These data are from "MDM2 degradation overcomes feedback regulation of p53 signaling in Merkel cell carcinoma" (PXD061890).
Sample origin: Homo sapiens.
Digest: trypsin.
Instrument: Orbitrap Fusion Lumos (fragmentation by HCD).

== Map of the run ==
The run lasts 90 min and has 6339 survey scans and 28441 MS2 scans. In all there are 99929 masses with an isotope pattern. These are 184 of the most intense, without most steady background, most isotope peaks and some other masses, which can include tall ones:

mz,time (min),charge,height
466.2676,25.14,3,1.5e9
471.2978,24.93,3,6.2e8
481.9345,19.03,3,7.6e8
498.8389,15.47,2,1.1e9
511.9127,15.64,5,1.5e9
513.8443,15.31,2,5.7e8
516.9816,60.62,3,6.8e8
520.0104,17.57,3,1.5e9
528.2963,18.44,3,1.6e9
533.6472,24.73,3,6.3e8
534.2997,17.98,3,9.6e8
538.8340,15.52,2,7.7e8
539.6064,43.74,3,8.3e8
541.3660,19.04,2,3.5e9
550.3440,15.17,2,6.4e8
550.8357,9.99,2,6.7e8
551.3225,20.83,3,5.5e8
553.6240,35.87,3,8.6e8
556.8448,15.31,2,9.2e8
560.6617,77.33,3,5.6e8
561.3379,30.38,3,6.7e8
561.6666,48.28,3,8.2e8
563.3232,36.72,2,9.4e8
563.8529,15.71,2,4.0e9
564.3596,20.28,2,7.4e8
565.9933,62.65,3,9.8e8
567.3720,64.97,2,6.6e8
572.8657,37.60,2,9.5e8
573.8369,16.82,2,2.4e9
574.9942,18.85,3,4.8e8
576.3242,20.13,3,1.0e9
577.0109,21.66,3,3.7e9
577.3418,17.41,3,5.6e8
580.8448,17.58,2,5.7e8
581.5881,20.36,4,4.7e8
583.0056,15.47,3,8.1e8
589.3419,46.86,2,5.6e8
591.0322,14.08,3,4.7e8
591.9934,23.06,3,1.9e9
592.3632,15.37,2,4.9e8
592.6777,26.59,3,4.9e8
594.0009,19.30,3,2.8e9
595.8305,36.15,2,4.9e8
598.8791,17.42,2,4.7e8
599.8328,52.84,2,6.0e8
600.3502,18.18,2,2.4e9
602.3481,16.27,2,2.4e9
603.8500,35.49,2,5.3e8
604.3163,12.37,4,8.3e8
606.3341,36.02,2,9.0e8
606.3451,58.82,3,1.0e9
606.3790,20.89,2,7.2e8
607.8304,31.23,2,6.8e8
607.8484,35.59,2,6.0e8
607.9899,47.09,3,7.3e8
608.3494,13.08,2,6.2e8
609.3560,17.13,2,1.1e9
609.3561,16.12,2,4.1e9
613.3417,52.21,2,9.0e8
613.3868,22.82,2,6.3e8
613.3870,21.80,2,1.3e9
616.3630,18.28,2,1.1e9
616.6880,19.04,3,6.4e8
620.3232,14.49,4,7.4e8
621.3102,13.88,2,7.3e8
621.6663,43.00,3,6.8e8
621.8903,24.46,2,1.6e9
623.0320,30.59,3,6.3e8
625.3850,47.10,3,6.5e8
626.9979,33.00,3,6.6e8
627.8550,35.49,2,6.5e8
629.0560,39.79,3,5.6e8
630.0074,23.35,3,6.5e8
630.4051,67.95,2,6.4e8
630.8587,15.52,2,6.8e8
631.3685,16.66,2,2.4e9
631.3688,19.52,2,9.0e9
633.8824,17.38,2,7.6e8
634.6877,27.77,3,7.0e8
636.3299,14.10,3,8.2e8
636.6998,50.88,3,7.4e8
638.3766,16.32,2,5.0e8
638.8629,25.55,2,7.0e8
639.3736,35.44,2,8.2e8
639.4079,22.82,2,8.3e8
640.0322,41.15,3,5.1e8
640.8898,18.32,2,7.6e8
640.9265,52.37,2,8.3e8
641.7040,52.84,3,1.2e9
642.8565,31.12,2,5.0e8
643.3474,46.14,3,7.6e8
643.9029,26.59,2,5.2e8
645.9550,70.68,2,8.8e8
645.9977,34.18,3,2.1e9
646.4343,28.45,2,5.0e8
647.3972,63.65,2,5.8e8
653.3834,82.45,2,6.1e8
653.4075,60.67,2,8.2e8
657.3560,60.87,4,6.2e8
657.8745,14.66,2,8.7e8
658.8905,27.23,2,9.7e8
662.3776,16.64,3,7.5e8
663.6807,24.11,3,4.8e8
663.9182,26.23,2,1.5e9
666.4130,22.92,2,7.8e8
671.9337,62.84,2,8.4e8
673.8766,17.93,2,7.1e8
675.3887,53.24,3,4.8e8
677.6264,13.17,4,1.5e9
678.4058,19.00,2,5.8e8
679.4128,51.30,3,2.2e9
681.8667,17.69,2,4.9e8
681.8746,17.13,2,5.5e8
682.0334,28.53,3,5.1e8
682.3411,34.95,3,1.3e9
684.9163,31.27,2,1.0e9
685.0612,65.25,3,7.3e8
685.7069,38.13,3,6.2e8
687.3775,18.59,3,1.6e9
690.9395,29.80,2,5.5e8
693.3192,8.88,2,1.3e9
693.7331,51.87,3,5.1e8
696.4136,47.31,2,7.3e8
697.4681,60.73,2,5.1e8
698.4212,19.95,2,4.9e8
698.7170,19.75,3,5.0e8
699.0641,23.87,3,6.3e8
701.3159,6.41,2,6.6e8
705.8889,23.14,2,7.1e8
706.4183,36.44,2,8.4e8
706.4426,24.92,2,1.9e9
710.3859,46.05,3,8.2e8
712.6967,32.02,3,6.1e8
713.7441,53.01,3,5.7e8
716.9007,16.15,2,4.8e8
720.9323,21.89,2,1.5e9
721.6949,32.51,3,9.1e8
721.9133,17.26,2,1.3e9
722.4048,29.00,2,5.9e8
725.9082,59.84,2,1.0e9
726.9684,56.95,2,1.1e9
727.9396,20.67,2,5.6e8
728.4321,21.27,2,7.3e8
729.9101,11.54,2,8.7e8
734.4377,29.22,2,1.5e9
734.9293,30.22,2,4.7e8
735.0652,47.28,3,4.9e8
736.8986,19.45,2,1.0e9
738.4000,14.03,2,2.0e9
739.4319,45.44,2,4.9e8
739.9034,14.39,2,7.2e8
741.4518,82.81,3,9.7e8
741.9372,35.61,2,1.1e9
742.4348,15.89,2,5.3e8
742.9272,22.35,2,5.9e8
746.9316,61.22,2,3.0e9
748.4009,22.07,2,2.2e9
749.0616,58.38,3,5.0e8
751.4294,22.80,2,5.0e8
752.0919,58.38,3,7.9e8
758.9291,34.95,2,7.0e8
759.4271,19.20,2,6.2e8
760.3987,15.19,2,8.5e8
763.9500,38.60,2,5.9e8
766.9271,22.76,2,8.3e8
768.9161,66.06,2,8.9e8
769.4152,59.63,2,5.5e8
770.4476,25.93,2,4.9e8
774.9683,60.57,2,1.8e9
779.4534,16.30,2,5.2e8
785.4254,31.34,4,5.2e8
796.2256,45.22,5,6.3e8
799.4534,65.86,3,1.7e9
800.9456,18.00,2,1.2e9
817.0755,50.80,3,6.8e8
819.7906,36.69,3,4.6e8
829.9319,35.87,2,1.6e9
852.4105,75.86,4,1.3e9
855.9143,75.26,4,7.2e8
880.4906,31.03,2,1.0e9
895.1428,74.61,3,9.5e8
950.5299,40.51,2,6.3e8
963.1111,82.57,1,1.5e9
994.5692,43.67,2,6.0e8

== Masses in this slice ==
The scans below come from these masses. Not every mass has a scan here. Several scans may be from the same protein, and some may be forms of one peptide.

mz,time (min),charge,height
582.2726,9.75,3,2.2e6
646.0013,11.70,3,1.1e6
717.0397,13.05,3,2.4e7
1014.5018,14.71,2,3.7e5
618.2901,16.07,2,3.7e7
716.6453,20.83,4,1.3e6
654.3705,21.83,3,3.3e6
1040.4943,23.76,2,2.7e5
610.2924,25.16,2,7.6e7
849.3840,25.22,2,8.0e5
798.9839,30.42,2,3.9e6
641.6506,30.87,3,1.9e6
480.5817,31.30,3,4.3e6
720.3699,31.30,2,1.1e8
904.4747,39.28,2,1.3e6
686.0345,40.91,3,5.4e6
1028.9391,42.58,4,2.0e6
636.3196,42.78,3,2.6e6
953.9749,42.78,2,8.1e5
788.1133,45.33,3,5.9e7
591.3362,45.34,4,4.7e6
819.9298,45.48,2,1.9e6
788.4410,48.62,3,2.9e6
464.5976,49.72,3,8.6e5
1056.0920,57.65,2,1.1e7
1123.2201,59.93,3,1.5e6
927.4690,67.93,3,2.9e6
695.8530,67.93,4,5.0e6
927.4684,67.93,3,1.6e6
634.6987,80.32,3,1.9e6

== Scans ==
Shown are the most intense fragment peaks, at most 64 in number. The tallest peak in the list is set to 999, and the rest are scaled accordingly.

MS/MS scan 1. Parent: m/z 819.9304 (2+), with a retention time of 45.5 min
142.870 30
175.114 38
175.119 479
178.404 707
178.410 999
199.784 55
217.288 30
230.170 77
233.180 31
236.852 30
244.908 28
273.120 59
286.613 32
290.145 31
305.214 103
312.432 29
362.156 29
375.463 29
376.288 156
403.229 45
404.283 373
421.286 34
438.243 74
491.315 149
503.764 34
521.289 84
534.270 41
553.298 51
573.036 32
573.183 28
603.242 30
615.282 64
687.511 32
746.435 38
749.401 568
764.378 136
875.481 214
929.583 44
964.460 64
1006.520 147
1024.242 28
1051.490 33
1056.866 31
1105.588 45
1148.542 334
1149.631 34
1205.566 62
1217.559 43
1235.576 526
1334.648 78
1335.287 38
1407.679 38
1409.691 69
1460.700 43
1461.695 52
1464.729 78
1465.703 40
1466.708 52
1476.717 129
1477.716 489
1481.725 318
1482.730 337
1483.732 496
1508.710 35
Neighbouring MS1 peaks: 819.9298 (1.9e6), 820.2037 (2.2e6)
Peak identities: [(175.119, "y1"), (273.120, "y2-17"), (290.145, "y2"), (305.214, "tag ion"), (362.156, "internal MVM"), (376.288, "a1"), (403.229, "y3"), (404.283, "b1"), (491.315, "b2"), (534.270, "y4"), (615.282, "internal PSAEMV"), (746.435, "b5"), (764.378, "y6"), (875.481, "b6"), (964.460, "y8"), (1006.520, "b7"), (1051.490, "y9"), (1105.588, "b8"), (1148.542, "y10"), (1217.559, "y11-18"), (1235.576, "y11"), (1464.729, "b11")]
What it could be: {"[TMTpro]-VSPSAEMVMIDR": "99%"}
Protein: BRD4-interacting chromatin-remodeling complex-associated protein (BICRA, Q9NZM4)

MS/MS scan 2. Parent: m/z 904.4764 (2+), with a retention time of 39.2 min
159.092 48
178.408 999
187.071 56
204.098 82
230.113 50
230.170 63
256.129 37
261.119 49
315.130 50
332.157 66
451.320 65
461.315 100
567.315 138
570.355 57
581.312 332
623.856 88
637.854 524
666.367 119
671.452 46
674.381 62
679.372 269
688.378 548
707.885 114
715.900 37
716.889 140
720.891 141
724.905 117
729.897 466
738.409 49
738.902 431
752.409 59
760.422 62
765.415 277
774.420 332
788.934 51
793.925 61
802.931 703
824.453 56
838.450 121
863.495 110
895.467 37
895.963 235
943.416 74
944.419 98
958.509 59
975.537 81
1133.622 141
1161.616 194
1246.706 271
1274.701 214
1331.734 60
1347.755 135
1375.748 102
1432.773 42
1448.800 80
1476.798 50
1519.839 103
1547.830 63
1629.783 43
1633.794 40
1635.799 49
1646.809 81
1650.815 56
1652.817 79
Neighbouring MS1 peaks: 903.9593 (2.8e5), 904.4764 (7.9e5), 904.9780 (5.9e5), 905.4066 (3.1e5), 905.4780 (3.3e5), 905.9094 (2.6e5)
Peak identities: [(159.092, "imm. W"), (187.071, "y2-17"), (204.098, "y2"), (230.113, "internal TAG"), (261.119, "y3"), (315.130, "y4-17"), (332.157, "y4"), (461.315, "b1"), (581.312, "b7^2+"), (637.854, "b8^2+"), (671.452, "b3"), (679.372, "b9-18^2+"), (688.378, "b9^2+"), (729.897, "b10-18^2+"), (738.902, "b10^2+"), (765.415, "b11-18^2+"), (774.420, "b11^2+"), (793.925, "b12-18^2+"), (802.931, "b12^2+"), (838.450, "b13^2+"), (895.467, "parent-18^2+"), (895.963, "parent-17^2+"), (958.509, "b6-17"), (975.537, "b6"), (1133.622, "a7"), (1161.616, "b7"), (1246.706, "a8"), (1274.701, "b8"), (1347.755, "a9"), (1375.748, "b9"), (1448.800, "a10"), (1476.798, "b10"), (1519.839, "a11"), (1547.830, "b11")]
What it could be: {"[TMTpro]-RPIC[Carbamidomethyl]SGWLTTAGAN": "99%"}
Protein: Gametogenetin-binding protein 2 (GGNBP2, Q9H3C7)

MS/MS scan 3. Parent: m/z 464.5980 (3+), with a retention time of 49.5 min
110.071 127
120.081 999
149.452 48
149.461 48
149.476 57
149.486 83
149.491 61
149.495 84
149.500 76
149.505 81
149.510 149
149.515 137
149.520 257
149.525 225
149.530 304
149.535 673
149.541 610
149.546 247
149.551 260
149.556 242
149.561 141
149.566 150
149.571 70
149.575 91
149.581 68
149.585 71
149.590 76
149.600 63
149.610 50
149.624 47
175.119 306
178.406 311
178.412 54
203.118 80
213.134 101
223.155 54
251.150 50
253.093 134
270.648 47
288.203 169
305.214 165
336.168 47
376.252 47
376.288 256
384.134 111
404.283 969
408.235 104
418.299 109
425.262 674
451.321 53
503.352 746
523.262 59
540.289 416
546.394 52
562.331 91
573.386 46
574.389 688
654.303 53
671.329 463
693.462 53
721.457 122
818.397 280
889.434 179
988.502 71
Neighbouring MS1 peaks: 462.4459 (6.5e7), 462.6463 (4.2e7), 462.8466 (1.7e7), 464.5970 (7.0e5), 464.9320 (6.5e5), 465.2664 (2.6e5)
Peak identities: [(110.071, "imm. H"), (120.081, "imm. F"), (175.119, "y1"), (213.134, "y3^2+"), (223.155, "internal HI-28"), (251.150, "internal HI"), (253.093, "internal DH"), (270.648, "y4^2+"), (288.203, "y2"), (305.214, "tag ion"), (336.168, "y5^2+"), (376.288, "a1"), (384.134, "internal MDH"), (404.283, "b1"), (408.235, "y3-17"), (425.262, "y3"), (503.352, "b2"), (523.262, "y4-17"), (540.289, "y4"), (546.394, "a3"), (574.389, "b3"), (654.303, "y5-17"), (671.329, "y5"), (693.462, "a4"), (721.457, "b4"), (818.397, "y6"), (889.434, "y7"), (988.502, "y8")]
What it could be: {"[TMTpro]-VVAFMDHIR": "99%"}
Protein: COUP transcription factor 2 (NR2F2, P24468) (or a close relative)

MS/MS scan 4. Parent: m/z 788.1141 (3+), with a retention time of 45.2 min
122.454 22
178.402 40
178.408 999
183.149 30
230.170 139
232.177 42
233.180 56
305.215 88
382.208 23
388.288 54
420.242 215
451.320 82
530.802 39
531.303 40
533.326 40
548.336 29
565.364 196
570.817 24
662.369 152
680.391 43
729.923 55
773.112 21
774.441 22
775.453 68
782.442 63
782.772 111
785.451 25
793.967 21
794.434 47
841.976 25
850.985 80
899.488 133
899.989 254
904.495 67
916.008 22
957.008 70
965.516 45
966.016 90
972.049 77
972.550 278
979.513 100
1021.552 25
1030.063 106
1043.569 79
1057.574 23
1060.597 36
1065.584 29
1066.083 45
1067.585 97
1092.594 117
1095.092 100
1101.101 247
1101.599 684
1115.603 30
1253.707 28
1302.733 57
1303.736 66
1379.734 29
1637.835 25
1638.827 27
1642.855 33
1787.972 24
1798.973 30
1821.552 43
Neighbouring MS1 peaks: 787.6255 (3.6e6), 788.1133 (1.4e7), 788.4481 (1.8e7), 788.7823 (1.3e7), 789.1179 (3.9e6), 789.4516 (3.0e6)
Peak identities: [(305.215, "tag ion"), (420.242, "b1"), (451.320, "y1"), (530.802, "b6^2+"), (531.303, "b6^2+ iso1"), (533.326, "b2"), (548.336, "y2-17"), (565.364, "y2"), (570.817, "b7-17^2+"), (662.369, "b3"), (680.391, "y3"), (729.923, "y10^2+"), (775.453, "b4"), (782.442, "parent-17^3+"), (782.772, "parent-17^3+ iso1"), (794.434, "y4"), (841.976, "b12^2+"), (850.985, "y12^2+"), (899.488, "b13^2+"), (899.989, "b13^2+ iso1"), (904.495, "b5"), (972.049, "y14^2+"), (979.513, "y6"), (1043.569, "b6-17"), (1060.597, "b6"), (1092.594, "y7"), (1253.707, "b8-17"), (1302.733, "y9"), (1303.736, "y9 iso1")]
What it could be: {"[TMTpro]-DLEIERPILGQNDNK[TMTpro]": "99%"}
Protein: Protein NDRG3 (NDRG3, Q9UGV2)

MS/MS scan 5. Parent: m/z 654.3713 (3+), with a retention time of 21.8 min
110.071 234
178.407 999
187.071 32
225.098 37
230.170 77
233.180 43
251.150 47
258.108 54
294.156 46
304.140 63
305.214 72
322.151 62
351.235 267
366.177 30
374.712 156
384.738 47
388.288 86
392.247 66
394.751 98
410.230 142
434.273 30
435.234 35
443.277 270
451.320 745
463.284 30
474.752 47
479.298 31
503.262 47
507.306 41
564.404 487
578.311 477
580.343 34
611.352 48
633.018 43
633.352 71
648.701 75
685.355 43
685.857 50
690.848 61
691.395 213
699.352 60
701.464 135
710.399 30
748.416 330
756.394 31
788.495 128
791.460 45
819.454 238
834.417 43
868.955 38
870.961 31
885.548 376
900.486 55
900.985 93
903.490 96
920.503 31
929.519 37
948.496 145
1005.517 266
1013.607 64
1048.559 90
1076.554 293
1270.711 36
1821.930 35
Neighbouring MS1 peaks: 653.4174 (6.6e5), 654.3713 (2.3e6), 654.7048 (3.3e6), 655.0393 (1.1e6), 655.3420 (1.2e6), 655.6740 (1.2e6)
Peak identities: [(110.071, "imm. H"), (187.071, "internal AD"), (225.098, "internal SH"), (251.150, "internal HL"), (258.108, "internal GAE"), (304.140, "internal PSH-18"), (305.214, "tag ion"), (322.151, "internal PSH"), (351.235, "y3^2+"), (392.247, "b1"), (394.751, "y4^2+"), (434.273, "y5-18^2+"), (435.234, "internal PSHL"), (443.277, "y5^2+"), (451.320, "y1"), (463.284, "b2"), (507.306, "y7^2+"), (564.404, "y2"), (578.311, "b3"), (691.395, "b4"), (699.352, "b12^2+"), (701.464, "y3"), (748.416, "b5"), (788.495, "y4"), (791.460, "a6"), (819.454, "b6"), (885.548, "y5"), (920.503, "a7"), (948.496, "b7"), (1005.517, "b8"), (1013.607, "y7"), (1048.559, "a9"), (1076.554, "b9"), (1270.711, "y10")]
What it could be: {"[TMTpro]-SADIGAEGAPSHLK[TMTpro]": "99%"}
Protein: Zinc finger protein 646 (ZNF646, O15015)

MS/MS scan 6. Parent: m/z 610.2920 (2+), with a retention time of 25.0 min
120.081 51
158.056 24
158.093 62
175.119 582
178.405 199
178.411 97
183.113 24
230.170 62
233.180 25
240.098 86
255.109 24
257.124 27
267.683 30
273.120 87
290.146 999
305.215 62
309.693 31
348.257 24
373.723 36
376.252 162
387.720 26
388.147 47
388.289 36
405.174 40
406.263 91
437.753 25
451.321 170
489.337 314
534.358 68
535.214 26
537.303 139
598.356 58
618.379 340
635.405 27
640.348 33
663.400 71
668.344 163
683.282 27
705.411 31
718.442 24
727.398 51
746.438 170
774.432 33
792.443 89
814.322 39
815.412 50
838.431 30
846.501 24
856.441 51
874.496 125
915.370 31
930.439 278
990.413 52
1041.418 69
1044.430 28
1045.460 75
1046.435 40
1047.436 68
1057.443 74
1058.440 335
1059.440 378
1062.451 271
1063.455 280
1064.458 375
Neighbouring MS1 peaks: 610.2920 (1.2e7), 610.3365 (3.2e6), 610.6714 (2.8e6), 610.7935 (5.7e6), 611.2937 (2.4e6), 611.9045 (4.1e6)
Peak identities: [(120.081, "imm. F"), (158.093, "y1-17"), (175.119, "y1"), (273.120, "y2-17"), (290.146, "y2"), (305.215, "tag ion"), (388.147, "y3-17"), (405.174, "y3"), (406.263, "b1"), (535.214, "y4-17"), (537.303, "b2"), (640.348, "a3"), (668.344, "b3"), (683.282, "y5"), (814.322, "y6"), (815.412, "b4"), (930.439, "b5"), (1045.460, "b6")]
What it could be: {"[TMTpro]-TMMFDDR": "99%"}
Protein: Heterogeneous nuclear ribonucleoprotein K (HNRNPK, P61978)

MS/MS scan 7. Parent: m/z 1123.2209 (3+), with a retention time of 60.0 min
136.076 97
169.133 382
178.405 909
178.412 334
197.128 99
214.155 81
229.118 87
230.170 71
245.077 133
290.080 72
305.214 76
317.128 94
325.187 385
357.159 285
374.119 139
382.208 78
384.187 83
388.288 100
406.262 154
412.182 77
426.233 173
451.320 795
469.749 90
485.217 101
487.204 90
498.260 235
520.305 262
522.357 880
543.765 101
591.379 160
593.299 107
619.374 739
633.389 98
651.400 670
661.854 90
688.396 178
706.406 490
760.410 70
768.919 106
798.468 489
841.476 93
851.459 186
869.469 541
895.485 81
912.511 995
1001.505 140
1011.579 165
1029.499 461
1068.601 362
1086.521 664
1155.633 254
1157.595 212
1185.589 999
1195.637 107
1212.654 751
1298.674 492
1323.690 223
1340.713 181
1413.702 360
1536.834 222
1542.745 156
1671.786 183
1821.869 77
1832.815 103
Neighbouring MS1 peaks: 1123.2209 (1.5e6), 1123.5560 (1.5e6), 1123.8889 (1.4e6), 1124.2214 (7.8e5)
Peak identities: [(136.076, "imm. Y"), (169.133, "internal PV-28"), (197.128, "internal PV"), (229.118, "internal LD"), (245.077, "internal DE"), (290.080, "internal EC[Carbamidomethyl]"), (305.214, "tag ion"), (317.128, "internal C[Carbamidomethyl]GV"), (325.187, "internal PVQ"), (357.159, "internal C[Carbamidomethyl]PV"), (374.119, "internal DEE"), (382.208, "internal PVQG"), (406.262, "b1"), (451.320, "y1"), (485.217, "internal C[Carbamidomethyl]PVQ"), (487.204, "internal LDEE"), (520.305, "b2"), (522.357, "y2"), (591.379, "a3"), (619.374, "b3"), (633.389, "y3-18"), (651.400, "y3"), (661.854, "y10-18^2+"), (688.396, "b4-18"), (706.406, "b4"), (760.410, "y12-17^2+"), (768.919, "y12^2+"), (798.468, "y4"), (841.476, "a5"), (851.459, "b5-18"), (869.469, "b5"), (895.485, "y5-17"), (912.511, "y5"), (1001.505, "a6"), (1011.579, "y6"), (1029.499, "b6"), (1068.601, "y7"), (1086.521, "b7"), (1155.633, "y8"), (1157.595, "a8"), (1185.589, "b8"), (1195.637, "y9-17"), (1212.654, "y9"), (1298.674, "b9"), (1323.690, "y10-17"), (1340.713, "y10"), (1413.702, "b10"), (1536.834, "y12"), (1542.745, "b11"), (1671.786, "b12")]
What it could be: {"[TMTpro]-TNVSYC[Carbamidomethyl]GVLDEEC[Carbamidomethyl]PVQGSGVNFEAK[TMTpro]": "99%"}
Protein: Voltage-dependent L-type calcium channel subunit beta-3 (CACNB3, P54284)

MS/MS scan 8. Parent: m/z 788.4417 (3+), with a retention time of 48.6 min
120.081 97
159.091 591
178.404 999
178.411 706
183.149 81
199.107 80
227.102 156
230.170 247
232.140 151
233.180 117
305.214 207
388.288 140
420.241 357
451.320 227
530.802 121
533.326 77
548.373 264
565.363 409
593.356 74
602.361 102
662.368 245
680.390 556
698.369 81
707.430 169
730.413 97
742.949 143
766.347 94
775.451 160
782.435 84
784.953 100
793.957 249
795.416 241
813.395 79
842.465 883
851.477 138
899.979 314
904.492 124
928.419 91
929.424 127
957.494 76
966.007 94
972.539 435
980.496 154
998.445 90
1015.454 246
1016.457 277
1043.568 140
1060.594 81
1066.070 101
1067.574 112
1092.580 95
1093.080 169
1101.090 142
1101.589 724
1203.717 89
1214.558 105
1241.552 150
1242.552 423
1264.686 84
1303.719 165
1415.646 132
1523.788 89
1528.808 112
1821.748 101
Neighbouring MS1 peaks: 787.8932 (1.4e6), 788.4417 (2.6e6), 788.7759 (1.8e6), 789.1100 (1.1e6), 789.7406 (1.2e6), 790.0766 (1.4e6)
Against scan 4, this peptide measures about 0.98 Da heavier. The peaks in common include scan 4's b3, b4, b5, b6, b6^2+, y1, y2 and y3. Moved by the same mass, divided by the ion's charge: that scan's b12^2+ to 842.465, b13^2+ to 899.979, y4 to 795.416, y6 to 980.496, y9 to 1303.719.
Peak identities: [(305.214, "tag ion"), (420.241, "b1"), (451.320, "y1"), (530.802, "b6^2+"), (533.326, "b2"), (565.363, "y2"), (662.368, "b3"), (680.390, "y3"), (730.413, "y10^2+"), (775.451, "b4"), (782.435, "parent-18^3+"), (784.953, "b11^2+"), (795.416, "y4"), (842.465, "b12^2+"), (851.477, "y12^2+"), (899.979, "b13^2+"), (904.492, "b5"), (972.539, "y14^2+"), (980.496, "y6"), (1043.568, "b6-17"), (1060.594, "b6"), (1303.719, "y9")]
What it could be: {"[TMTpro]-DLEIERPILGQN[Deamidated]DNK[TMTpro]": "99%"}
Protein: Protein NDRG3 (NDRG3, Q9UGV2)

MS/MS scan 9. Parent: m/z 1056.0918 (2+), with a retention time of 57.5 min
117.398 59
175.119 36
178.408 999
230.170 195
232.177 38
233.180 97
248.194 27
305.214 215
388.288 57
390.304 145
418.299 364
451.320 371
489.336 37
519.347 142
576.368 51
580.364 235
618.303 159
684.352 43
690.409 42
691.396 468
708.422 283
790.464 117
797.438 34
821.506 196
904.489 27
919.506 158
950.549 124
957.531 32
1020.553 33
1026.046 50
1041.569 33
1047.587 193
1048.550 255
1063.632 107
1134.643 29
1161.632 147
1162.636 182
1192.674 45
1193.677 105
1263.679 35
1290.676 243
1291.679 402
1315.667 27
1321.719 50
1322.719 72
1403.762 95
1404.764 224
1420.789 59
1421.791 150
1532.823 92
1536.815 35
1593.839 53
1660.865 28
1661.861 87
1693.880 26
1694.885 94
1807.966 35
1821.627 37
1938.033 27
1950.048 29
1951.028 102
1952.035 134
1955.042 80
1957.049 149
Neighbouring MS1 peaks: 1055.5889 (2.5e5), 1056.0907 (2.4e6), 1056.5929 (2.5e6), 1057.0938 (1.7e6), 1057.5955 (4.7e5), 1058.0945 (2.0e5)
Peak identities: -
What it could be: unidentified

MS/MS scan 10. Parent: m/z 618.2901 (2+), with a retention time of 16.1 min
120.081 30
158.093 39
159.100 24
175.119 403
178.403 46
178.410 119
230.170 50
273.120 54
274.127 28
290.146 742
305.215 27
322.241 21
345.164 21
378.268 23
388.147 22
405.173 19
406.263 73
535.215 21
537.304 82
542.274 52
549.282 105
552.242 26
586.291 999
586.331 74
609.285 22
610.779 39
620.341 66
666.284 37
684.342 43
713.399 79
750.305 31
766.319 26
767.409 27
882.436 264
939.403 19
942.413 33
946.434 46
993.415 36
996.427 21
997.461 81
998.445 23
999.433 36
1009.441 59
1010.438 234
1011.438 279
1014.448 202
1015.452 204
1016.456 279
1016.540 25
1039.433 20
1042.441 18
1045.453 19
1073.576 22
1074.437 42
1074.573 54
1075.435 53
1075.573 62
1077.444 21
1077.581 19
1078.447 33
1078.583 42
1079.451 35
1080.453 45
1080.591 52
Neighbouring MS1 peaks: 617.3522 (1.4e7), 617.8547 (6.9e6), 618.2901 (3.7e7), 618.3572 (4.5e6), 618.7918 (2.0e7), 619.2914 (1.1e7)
Against scan 6, this peptide measures about 16.00 Da heavier. Shared peaks include scan 6's b1, b2, y1, y2 and y3. Moved by the same mass: scan 6's b3 to 684.342, b5 to 946.434.
Peak identities: [(120.081, "imm. F"), (158.093, "y1-17"), (175.119, "y1"), (273.120, "y2-17"), (290.146, "y2"), (305.215, "tag ion"), (378.268, "a1"), (388.147, "y3-17"), (405.173, "y3"), (406.263, "b1"), (535.215, "y4-17"), (537.304, "b2"), (552.242, "y4"), (586.291, "parent-64^2+"), (609.285, "parent-18^2+"), (620.341, "b3-64"), (684.342, "b3"), (766.319, "y6-64"), (767.409, "b4-64"), (882.436, "b5-64"), (946.434, "b5"), (997.461, "b6-64")]
What it could be: {"[TMTpro]-TMM[Oxidation]FDDR": "95%"}
Protein: Heterogeneous nuclear ribonucleoprotein K (HNRNPK, P61978)

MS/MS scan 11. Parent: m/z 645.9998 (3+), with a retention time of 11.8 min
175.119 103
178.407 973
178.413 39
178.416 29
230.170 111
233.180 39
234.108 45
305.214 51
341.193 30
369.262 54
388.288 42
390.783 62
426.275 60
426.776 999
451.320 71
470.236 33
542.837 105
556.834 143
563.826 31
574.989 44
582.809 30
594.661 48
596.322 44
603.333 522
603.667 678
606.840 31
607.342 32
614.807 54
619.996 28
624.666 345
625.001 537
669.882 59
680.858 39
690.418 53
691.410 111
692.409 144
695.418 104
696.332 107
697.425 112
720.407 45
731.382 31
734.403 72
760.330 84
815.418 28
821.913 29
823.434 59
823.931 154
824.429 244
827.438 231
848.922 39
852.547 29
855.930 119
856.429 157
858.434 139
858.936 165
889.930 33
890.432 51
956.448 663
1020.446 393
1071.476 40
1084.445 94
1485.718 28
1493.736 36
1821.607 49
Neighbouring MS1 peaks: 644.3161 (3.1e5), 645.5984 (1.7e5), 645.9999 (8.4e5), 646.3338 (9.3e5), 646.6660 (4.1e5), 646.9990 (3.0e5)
Peak identities: [(175.119, "y1"), (305.214, "tag ion"), (369.262, "b1^2+"), (426.776, "b2^2+"), (556.834, "b4^2+"), (624.666, "parent-64^3+"), (625.001, "parent-64^3+ iso1"), (669.882, "b6^2+"), (734.403, "b7^2+"), (760.330, "y6-64"), (852.547, "b2"), (1020.446, "y8-64"), (1084.445, "y8")]
What it could be: {"[TMTpro]-K[TMTpro]DPYPEEM[Oxidation]M[Oxidation]R": "99%"}
Protein: Isoform Short of Tight junction protein 1 (TJP1, Q07157-2) (or a close relative)

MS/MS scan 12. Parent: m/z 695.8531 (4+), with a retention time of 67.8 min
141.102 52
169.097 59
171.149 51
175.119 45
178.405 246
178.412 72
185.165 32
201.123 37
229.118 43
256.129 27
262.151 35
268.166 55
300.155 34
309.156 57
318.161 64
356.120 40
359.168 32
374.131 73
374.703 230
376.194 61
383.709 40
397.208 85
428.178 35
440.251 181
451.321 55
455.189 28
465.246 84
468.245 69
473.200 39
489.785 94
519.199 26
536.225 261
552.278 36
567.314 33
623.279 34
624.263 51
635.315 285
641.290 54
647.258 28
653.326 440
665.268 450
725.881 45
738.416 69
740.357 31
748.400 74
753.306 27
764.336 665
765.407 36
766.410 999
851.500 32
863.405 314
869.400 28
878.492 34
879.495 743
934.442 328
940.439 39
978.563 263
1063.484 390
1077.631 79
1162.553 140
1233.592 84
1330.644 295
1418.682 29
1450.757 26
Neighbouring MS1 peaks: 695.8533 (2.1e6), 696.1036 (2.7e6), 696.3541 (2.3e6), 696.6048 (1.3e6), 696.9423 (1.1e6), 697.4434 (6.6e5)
Peak identities: [(141.102, "internal PA-28"), (169.097, "internal PA"), (175.119, "y1"), (201.123, "internal VE-28"), (229.118, "internal VE"), (256.129, "internal SPA"), (262.151, "y2"), (268.166, "internal PAV"), (300.155, "internal AVE"), (359.168, "y3-17"), (374.131, "internal GDNS"), (376.194, "y3"), (397.208, "internal PAVE"), (465.246, "b1"), (468.245, "internal PAVEA"), (519.199, "y4-17"), (536.225, "y4"), (552.278, "b2"), (567.314, "internal PAVEAV"), (635.315, "b3-18"), (647.258, "y5-18"), (653.326, "b3"), (665.268, "y5"), (738.416, "a4"), (748.400, "b4-18"), (764.336, "y6"), (766.410, "b4"), (851.500, "a5"), (863.405, "y7"), (879.495, "b5"), (934.442, "y8"), (978.563, "b6"), (1063.484, "y9"), (1077.631, "b7"), (1162.553, "y10"), (1233.592, "y11"), (1330.644, "y12"), (1450.757, "b11")]
What it could be: {"[TMTpro]-C[Carbamidomethyl]STLLVVGDNSPAVEAVVEC[Carbamidomethyl]NSR": "99%"}
Protein: Protein NDRG3 (NDRG3, Q9UGV2)

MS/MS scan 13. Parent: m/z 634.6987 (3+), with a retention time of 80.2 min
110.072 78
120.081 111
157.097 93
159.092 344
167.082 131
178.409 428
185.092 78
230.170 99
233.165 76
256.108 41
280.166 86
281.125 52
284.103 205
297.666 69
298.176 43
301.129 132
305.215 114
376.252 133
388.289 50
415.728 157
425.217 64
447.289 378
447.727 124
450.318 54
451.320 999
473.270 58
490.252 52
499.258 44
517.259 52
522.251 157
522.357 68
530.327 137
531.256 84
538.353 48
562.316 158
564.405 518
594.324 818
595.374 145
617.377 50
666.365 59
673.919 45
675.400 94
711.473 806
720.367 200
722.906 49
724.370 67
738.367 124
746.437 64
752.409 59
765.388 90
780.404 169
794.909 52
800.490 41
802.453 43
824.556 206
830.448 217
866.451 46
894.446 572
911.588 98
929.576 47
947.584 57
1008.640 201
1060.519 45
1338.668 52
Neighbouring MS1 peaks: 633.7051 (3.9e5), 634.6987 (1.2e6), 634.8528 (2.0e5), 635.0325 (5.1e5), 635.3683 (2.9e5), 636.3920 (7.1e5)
Peak identities: [(120.081, "imm. F"), (157.097, "internal PS-28"), (159.092, "imm. W"), (167.082, "internal PS-18"), (185.092, "internal PS"), (280.166, "internal PSI-18"), (298.176, "internal PSI"), (301.129, "internal WN"), (305.215, "tag ion"), (376.252, "b1"), (447.289, "b2"), (451.320, "y1"), (530.327, "b3-64"), (564.405, "y2"), (594.324, "b3"), (711.473, "y3"), (752.409, "a4"), (780.404, "b4"), (824.556, "y4"), (830.448, "b5-64"), (866.451, "a5"), (894.446, "b5"), (911.588, "y5"), (1008.640, "y6"), (1060.519, "b7-18")]
What it could be: {"[TMTpro]-AAM[Oxidation]WNPSIFLK[TMTpro]": "99%"}
Protein: tRNA-dihydrouridine(20) synthase [NAD(P)+]-like (DUS2, Q9NX74)

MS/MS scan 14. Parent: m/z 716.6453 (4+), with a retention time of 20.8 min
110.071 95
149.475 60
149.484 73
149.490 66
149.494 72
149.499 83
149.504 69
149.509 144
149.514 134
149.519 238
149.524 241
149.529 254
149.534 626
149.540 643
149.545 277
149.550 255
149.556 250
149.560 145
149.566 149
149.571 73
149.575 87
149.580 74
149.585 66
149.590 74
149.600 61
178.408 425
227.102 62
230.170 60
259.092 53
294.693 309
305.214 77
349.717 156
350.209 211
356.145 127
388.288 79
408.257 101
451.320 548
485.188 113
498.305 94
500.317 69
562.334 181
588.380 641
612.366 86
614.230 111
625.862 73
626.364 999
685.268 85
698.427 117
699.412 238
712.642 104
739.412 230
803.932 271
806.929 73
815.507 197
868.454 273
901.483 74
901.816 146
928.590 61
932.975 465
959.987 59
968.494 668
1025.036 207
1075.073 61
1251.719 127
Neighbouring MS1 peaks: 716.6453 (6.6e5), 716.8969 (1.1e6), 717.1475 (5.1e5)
Peak identities: [(110.071, "imm. H"), (227.102, "internal PE"), (259.092, "internal EE"), (294.693, "y2^2+"), (305.214, "tag ion"), (350.209, "y3-17^2+"), (356.145, "internal PEE"), (408.257, "y4^2+"), (451.320, "y1"), (485.188, "internal PEEE"), (498.305, "b3^2+"), (500.317, "y6^2+"), (562.334, "b4^2+"), (588.380, "y2"), (614.230, "internal PEEEE"), (626.364, "b5^2+"), (685.268, "internal PEEEEA"), (698.427, "y3-18"), (699.412, "y3-17"), (739.412, "b7^2+"), (803.932, "b8^2+"), (806.929, "y11^2+"), (815.507, "y4"), (868.454, "b9^2+"), (928.590, "y5"), (932.975, "b10^2+"), (959.987, "b11-17^2+"), (968.494, "b11^2+"), (1025.036, "b12^2+"), (1251.719, "b5")]
What it could be: {"[TMTpro]-K[TMTpro]EEQQPEEEEALVQHK[TMTpro]": "99%"}
Protein: WD repeat-containing protein 91 (WDR91, A4D1P6)

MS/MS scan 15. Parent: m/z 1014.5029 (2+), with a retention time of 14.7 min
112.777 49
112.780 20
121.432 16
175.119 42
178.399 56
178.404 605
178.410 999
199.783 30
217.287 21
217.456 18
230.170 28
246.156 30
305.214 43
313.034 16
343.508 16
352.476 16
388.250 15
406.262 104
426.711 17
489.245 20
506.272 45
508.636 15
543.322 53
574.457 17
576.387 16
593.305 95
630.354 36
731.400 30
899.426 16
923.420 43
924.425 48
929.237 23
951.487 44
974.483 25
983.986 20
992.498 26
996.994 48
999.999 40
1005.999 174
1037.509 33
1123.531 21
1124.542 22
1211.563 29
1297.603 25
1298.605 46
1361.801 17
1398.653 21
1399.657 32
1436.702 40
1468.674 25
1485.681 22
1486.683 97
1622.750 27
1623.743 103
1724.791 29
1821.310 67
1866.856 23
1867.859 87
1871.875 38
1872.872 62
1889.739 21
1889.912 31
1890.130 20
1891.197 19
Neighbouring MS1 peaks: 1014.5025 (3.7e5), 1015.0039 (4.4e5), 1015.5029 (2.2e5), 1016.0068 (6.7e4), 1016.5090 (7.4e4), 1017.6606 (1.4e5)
Peak identities: [(175.119, "y1"), (305.214, "tag ion"), (406.262, "b1"), (489.245, "y4-17"), (506.272, "y4"), (543.322, "b2"), (593.305, "y5"), (630.354, "b3"), (731.400, "b4"), (923.420, "y9"), (924.425, "y9 iso1"), (974.483, "b7-18"), (992.498, "b7"), (1123.531, "y11"), (1124.542, "y11 iso1"), (1297.603, "y13"), (1398.653, "y14"), (1399.657, "y14 iso1"), (1485.681, "y15"), (1622.750, "y16")]
What it could be: {"[TMTpro]-THSTSSSLGSGESPFSR": "99%"}
Protein: Protein NDRG3 (NDRG3, Q9UGV2)

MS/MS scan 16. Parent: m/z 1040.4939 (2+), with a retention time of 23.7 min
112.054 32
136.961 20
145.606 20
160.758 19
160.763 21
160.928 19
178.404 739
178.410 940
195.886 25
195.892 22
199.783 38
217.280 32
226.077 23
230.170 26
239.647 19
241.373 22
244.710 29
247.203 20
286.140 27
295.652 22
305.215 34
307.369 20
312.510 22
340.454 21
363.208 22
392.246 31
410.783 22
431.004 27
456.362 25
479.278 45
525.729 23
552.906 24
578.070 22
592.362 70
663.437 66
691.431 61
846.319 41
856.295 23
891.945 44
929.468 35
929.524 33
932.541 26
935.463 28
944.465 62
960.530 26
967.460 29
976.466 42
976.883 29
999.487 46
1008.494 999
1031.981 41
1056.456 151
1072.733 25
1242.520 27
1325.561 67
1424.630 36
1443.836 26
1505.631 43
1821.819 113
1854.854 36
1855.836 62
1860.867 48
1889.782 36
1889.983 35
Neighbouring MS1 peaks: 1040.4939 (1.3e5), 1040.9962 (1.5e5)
Peak identities: -
What it could be: not identified

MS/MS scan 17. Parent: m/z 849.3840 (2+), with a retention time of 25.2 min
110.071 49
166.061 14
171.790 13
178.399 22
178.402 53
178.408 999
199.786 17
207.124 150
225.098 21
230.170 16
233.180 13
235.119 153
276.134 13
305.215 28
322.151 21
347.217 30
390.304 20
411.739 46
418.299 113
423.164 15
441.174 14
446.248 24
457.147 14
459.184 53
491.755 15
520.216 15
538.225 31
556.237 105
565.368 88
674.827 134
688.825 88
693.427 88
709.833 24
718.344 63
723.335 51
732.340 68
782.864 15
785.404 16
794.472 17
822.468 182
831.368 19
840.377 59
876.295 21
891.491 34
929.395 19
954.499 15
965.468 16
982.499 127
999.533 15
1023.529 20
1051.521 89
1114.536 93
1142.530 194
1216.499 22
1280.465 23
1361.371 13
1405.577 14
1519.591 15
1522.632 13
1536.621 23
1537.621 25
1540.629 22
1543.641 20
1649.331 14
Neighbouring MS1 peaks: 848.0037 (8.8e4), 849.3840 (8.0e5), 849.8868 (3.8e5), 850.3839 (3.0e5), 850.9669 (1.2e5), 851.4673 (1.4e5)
Peak identities: [(110.071, "imm. H"), (305.215, "tag ion"), (322.151, "internal PHS"), (390.304, "a1"), (418.299, "b1"), (441.174, "y4-18"), (459.184, "y4"), (538.225, "y5-18"), (556.237, "y5"), (565.368, "b2"), (688.825, "b8^2+"), (693.427, "b3"), (723.335, "b9-18^2+"), (732.340, "b9^2+"), (782.864, "b10^2+"), (794.472, "a4"), (822.468, "b4"), (840.377, "parent-18^2+"), (876.295, "y7"), (954.499, "a5"), (965.468, "b5-17"), (982.499, "b5"), (1114.536, "a6"), (1142.530, "b6"), (1280.465, "y10")]
What it could be: {"[TMTpro]-LFQEC[Carbamidomethyl]C[Carbamidomethyl]PHSTD": "99%"}
Protein: Heterogeneous nuclear ribonucleoprotein K (HNRNPK, P61978)

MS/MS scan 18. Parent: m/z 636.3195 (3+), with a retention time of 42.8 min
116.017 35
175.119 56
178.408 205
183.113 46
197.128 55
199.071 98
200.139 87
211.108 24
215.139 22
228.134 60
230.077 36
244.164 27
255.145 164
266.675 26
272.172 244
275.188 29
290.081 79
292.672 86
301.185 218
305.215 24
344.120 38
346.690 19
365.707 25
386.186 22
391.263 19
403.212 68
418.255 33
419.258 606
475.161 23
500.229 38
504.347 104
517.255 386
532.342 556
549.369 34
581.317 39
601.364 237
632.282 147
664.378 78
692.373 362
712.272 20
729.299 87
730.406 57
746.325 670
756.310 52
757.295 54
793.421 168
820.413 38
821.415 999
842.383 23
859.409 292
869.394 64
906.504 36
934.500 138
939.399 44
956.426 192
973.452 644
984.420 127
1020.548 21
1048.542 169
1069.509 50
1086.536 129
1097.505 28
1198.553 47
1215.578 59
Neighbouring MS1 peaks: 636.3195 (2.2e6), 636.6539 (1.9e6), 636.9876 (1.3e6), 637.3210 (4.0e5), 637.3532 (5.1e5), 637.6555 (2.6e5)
Peak identities: [(175.119, "y1"), (200.139, "internal IN-28"), (228.134, "internal IN"), (230.077, "internal ND"), (255.145, "y2-17"), (272.172, "y2"), (290.081, "internal C[Carbamidomethyl]E"), (305.215, "tag ion"), (344.120, "internal NDN"), (386.186, "y3-17"), (391.263, "a1"), (403.212, "y3"), (419.258, "b1"), (475.161, "internal NDNM"), (500.229, "y4-17"), (504.347, "a2"), (517.255, "y4"), (532.342, "b2"), (632.282, "y5"), (664.378, "a3"), (692.373, "b3"), (729.299, "y6-17"), (746.325, "y6"), (793.421, "a4"), (821.415, "b4"), (842.383, "y7-17"), (859.409, "y7"), (906.504, "a5"), (934.500, "b5"), (956.426, "y8-17"), (973.452, "y8"), (1020.548, "a6"), (1048.542, "b6"), (1069.509, "y9-17"), (1086.536, "y9"), (1198.553, "y10-17"), (1215.578, "y10")]
What it could be: {"[TMTpro]-NLC[Carbamidomethyl]EININDNMPR": "99%"}
Protein: WD repeat-containing protein 91 (WDR91, A4D1P6)

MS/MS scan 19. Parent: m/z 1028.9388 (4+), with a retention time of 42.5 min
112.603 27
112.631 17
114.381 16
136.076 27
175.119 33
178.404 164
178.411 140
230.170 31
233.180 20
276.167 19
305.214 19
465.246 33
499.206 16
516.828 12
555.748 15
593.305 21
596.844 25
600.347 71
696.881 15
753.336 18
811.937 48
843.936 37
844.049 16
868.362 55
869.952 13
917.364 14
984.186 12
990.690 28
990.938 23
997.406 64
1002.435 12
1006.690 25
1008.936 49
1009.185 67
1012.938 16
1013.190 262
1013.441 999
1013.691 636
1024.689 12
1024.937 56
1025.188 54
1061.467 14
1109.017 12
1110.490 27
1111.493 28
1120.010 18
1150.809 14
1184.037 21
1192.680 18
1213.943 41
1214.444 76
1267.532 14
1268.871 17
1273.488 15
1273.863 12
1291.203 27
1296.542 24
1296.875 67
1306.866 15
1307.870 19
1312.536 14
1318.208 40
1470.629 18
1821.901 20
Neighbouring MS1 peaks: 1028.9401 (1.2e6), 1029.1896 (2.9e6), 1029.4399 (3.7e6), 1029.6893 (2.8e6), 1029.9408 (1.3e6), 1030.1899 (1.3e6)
Peak identities: -
What it could be: no peptide assigned

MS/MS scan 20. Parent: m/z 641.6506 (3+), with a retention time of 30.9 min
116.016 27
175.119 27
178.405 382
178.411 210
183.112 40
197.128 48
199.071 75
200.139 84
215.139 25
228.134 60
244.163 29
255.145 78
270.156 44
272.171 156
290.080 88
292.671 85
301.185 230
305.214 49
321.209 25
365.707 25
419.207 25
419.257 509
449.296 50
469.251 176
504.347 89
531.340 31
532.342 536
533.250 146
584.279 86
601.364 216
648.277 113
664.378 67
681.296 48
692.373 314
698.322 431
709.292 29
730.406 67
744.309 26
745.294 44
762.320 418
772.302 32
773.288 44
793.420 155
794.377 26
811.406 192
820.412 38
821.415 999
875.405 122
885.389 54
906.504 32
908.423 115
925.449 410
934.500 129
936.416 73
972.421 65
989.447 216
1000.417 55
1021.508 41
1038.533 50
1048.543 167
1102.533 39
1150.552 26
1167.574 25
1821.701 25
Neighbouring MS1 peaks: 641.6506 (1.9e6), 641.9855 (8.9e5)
Compared with scan 18, this peptide measures about 15.99 Da heavier. Recurring here: that scan's b1, b2, b3, b4, b5, b6, y1 and y2. Moved by the same mass: scan 18's y3 to 419.207, y4 to 533.250, y5 to 648.277, y6 to 762.320, y7 to 875.405.
Peak identities: [(175.119, "y1"), (200.139, "internal IN-28"), (228.134, "internal IN"), (255.145, "y2-17"), (272.171, "y2"), (290.080, "internal C[Carbamidomethyl]E"), (305.214, "tag ion"), (419.207, "y3"), (419.257, "b1"), (469.251, "y4-64"), (504.347, "a2"), (532.342, "b2"), (533.250, "y4"), (584.279, "y5-64"), (648.277, "y5"), (664.378, "a3"), (692.373, "b3"), (698.322, "y6-64"), (744.309, "y6-18"), (745.294, "y6-17"), (762.320, "y6"), (793.420, "a4"), (811.406, "y7-64"), (821.415, "b4"), (875.405, "y7"), (906.504, "a5"), (925.449, "y8-64"), (934.500, "b5"), (972.421, "y8-17"), (989.447, "y8"), (1038.533, "y9-64"), (1048.543, "b6"), (1102.533, "y9"), (1167.574, "y10-64")]
What it could be: {"[TMTpro]-NLC[Carbamidomethyl]EININDNM[Oxidation]PR": "99%"}
Protein: WD repeat-containing protein 91 (WDR91, A4D1P6)

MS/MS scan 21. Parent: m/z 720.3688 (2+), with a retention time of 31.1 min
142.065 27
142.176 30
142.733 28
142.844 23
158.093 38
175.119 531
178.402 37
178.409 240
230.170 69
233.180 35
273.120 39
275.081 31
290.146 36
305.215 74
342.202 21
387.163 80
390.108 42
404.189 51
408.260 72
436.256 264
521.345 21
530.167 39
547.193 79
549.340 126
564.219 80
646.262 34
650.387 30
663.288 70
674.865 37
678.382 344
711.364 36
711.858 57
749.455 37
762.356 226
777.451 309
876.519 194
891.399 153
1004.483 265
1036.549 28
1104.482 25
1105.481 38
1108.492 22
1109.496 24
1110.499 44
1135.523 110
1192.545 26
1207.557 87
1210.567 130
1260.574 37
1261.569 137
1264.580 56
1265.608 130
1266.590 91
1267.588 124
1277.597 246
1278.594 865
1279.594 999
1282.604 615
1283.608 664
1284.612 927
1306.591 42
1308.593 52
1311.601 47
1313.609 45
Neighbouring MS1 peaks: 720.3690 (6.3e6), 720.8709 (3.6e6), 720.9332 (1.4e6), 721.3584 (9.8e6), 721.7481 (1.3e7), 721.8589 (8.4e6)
Peak identities: [(158.093, "y1-17"), (175.119, "y1"), (273.120, "y2-17"), (290.146, "y2"), (305.215, "tag ion"), (342.202, "internal IEV"), (387.163, "y3-17"), (390.108, "internal C[Carbamidomethyl]ND"), (404.189, "y3"), (408.260, "a1"), (436.256, "b1"), (521.345, "a2"), (547.193, "y4-17"), (549.340, "b2"), (564.219, "y4"), (646.262, "y5-17"), (650.387, "a3"), (663.288, "y5"), (678.382, "b3"), (711.364, "parent-18^2+"), (711.858, "parent-17^2+"), (749.455, "a4"), (762.356, "y6"), (777.451, "b4"), (876.519, "b5"), (891.399, "y7"), (1004.483, "y8"), (1036.549, "b6"), (1265.608, "b8")]
What it could be: {"[TMTpro]-MIEVVC[Carbamidomethyl]NDR": "99%"}
Protein: Ubiquitin-like protein 5 (UBL5, Q9BZL1)

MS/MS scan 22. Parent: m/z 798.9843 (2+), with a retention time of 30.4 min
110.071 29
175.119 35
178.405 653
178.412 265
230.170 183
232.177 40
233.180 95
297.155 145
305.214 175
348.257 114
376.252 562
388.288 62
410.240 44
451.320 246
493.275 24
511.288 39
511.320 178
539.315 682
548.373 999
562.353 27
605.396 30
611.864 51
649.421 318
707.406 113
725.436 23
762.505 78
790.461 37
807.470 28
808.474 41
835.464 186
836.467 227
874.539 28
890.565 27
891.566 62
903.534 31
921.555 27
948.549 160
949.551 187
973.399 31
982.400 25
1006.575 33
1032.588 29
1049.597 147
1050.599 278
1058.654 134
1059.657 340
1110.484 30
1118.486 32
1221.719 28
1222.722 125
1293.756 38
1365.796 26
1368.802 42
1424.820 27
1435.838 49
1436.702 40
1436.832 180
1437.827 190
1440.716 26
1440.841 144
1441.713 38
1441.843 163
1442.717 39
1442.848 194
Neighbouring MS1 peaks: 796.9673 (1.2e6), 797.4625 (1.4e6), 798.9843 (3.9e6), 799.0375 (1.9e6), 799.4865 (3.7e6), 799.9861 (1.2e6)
Peak identities: [(297.155, "internal PAQ"), (305.214, "tag ion"), (348.257, "a1"), (376.252, "b1"), (410.240, "internal PAQI"), (451.320, "y1"), (511.288, "internal PAQIT"), (511.320, "a2"), (539.315, "b2"), (548.373, "y2"), (649.421, "y3"), (707.406, "b4"), (762.505, "y4"), (807.470, "a5"), (835.464, "b5"), (890.565, "y5"), (948.549, "b6"), (949.551, "b6 iso1"), (1049.597, "b7"), (1058.654, "y7"), (1221.719, "y8")]
What it could be: {"[TMTpro]-AYPAQITPK[TMTpro]": "99%"}
Protein: tRNA-dihydrouridine(20) synthase [NAD(P)+]-like (DUS2, Q9NX74)

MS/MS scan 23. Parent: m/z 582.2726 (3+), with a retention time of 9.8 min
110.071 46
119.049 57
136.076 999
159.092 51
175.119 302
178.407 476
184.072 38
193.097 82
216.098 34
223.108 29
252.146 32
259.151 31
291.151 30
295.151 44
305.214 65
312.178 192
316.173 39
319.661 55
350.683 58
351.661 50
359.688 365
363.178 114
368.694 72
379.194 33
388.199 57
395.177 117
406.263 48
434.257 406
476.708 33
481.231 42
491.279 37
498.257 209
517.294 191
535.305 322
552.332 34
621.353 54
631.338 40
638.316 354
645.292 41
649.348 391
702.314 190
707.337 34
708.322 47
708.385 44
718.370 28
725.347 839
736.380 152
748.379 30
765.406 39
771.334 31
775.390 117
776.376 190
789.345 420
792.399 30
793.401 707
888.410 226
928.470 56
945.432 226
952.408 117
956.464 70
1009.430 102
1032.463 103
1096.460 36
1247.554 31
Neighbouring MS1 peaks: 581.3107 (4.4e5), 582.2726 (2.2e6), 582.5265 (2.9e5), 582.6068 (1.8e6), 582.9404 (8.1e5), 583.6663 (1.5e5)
Peak identities: [(110.071, "imm. H"), (136.076, "imm. Y"), (159.092, "imm. W"), (175.119, "y1"), (216.098, "internal TN"), (295.151, "y2-17"), (305.214, "tag ion"), (312.178, "y2"), (319.661, "y5-64^2+"), (351.661, "y5^2+"), (363.178, "y6-64^2+"), (395.177, "y6^2+"), (406.263, "a1"), (434.257, "b1"), (476.708, "y7^2+"), (481.231, "y3-17"), (498.257, "y3"), (517.294, "b2-18"), (535.305, "b2"), (621.353, "a3"), (631.338, "b3-18"), (638.316, "y5-64"), (645.292, "y4"), (649.348, "b3"), (702.314, "y5"), (708.385, "a4"), (718.370, "b4-18"), (725.347, "y6-64"), (736.380, "b4"), (765.406, "a5"), (771.334, "y6-18"), (775.390, "b5-18"), (776.376, "b5-17"), (789.345, "y6"), (793.401, "b5"), (888.410, "y7-64"), (928.470, "a6"), (945.432, "y8-64"), (952.408, "y7"), (956.464, "b6"), (1009.430, "y8"), (1032.463, "y9-64"), (1096.460, "y9"), (1247.554, "b9")]
What it could be: {"[TMTpro]-ETNSGYSGM[Oxidation]WHR": "99%"}
Protein: Exostosin-like 2 (EXTL2, Q9UBQ6)

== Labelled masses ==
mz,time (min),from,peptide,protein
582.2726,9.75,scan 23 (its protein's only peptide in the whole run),[TMTpro]-ETNSGYSGM[Oxidation]WHR,EXTL2 (rests on one peptide)
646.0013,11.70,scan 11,[TMTpro]-K[TMTpro]DPYPEEM[Oxidation]M[Oxidation]R,TJP1 (or a close relative)
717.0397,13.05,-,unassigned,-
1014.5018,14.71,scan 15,[TMTpro]-THSTSSSLGSGESPFSR,NDRG3
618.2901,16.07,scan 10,[TMTpro]-TMM[Oxidation]FDDR,HNRNPK
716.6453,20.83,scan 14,[TMTpro]-K[TMTpro]EEQQPEEEEALVQHK[TMTpro],WDR91
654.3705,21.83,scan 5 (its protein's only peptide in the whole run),[TMTpro]-SADIGAEGAPSHLK[TMTpro],ZNF646 (rests on one peptide)
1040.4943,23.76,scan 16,unassigned,-
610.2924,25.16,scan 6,[TMTpro]-TMMFDDR,HNRNPK
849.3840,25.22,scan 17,[TMTpro]-LFQEC[Carbamidomethyl]C[Carbamidomethyl]PHSTD,HNRNPK
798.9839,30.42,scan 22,[TMTpro]-AYPAQITPK[TMTpro],DUS2
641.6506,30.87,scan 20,[TMTpro]-NLC[Carbamidomethyl]EININDNM[Oxidation]PR,WDR91
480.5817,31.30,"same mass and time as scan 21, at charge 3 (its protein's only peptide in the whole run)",[TMTpro]-MIEVVC[Carbamidomethyl]NDR,UBL5 (rests on one peptide)
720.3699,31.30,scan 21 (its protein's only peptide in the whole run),[TMTpro]-MIEVVC[Carbamidomethyl]NDR,UBL5 (rests on one peptide)
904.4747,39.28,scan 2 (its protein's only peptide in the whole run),[TMTpro]-RPIC[Carbamidomethyl]SGWLTTAGAN,GGNBP2 (rests on one peptide)
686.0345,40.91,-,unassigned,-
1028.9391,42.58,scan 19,unassigned,-
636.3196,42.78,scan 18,[TMTpro]-NLC[Carbamidomethyl]EININDNMPR,WDR91
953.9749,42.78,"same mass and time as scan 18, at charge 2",[TMTpro]-NLC[Carbamidomethyl]EININDNMPR,WDR91
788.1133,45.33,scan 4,[TMTpro]-DLEIERPILGQNDNK[TMTpro],NDRG3
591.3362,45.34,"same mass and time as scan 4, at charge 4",[TMTpro]-DLEIERPILGQNDNK[TMTpro],NDRG3
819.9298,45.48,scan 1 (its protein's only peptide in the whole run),[TMTpro]-VSPSAEMVMIDR,BICRA (rests on one peptide)
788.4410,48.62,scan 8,[TMTpro]-DLEIERPILGQN[Deamidated]DNK[TMTpro],NDRG3
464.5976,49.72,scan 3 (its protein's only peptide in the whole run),[TMTpro]-VVAFMDHIR,NR2F2 (or a close relative) (rests on one peptide)
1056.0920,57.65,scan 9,unassigned,-
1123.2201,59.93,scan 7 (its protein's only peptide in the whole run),[TMTpro]-TNVSYC[Carbamidomethyl]GVLDEEC[Carbamidomethyl]PVQGSGVNFEAK[TMTpro],CACNB3 (rests on one peptide)
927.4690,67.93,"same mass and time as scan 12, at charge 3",[TMTpro]-C[Carbamidomethyl]STLLVVGDNSPAVEAVVEC[Carbamidomethyl]NSR,NDRG3
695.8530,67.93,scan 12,[TMTpro]-C[Carbamidomethyl]STLLVVGDNSPAVEAVVEC[Carbamidomethyl]NSR,NDRG3
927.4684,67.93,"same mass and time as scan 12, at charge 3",[TMTpro]-C[Carbamidomethyl]STLLVVGDNSPAVEAVVEC[Carbamidomethyl]NSR,NDRG3
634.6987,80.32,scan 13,[TMTpro]-AAM[Oxidation]WNPSIFLK[TMTpro],DUS2

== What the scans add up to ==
- Scans 4, 8, 12 and 15: 3 peptides of Protein NDRG3 (NDRG3, Q9UGV2). These scans cover residues 234-248, 254-276 and 329-345 of its 375 residues.
- Scans 6, 10 and 17: 2 peptides of Heterogeneous nuclear ribonucleoprotein K (HNRNPK, P61978). These scans cover residues 180-190 and 240-246 of its 463 residues.
- Scans 13 and 22: 2 peptides of tRNA-dihydrouridine(20) synthase [NAD(P)+]-like (DUS2, Q9NX74). These scans cover residues 244-254 and 363-371 of its 493 residues.
- Scans 14, 18 and 20: 2 peptides of WD repeat-containing protein 91 (WDR91, A4D1P6). These scans cover residues 211-226 and 485-497 of its 747 residues.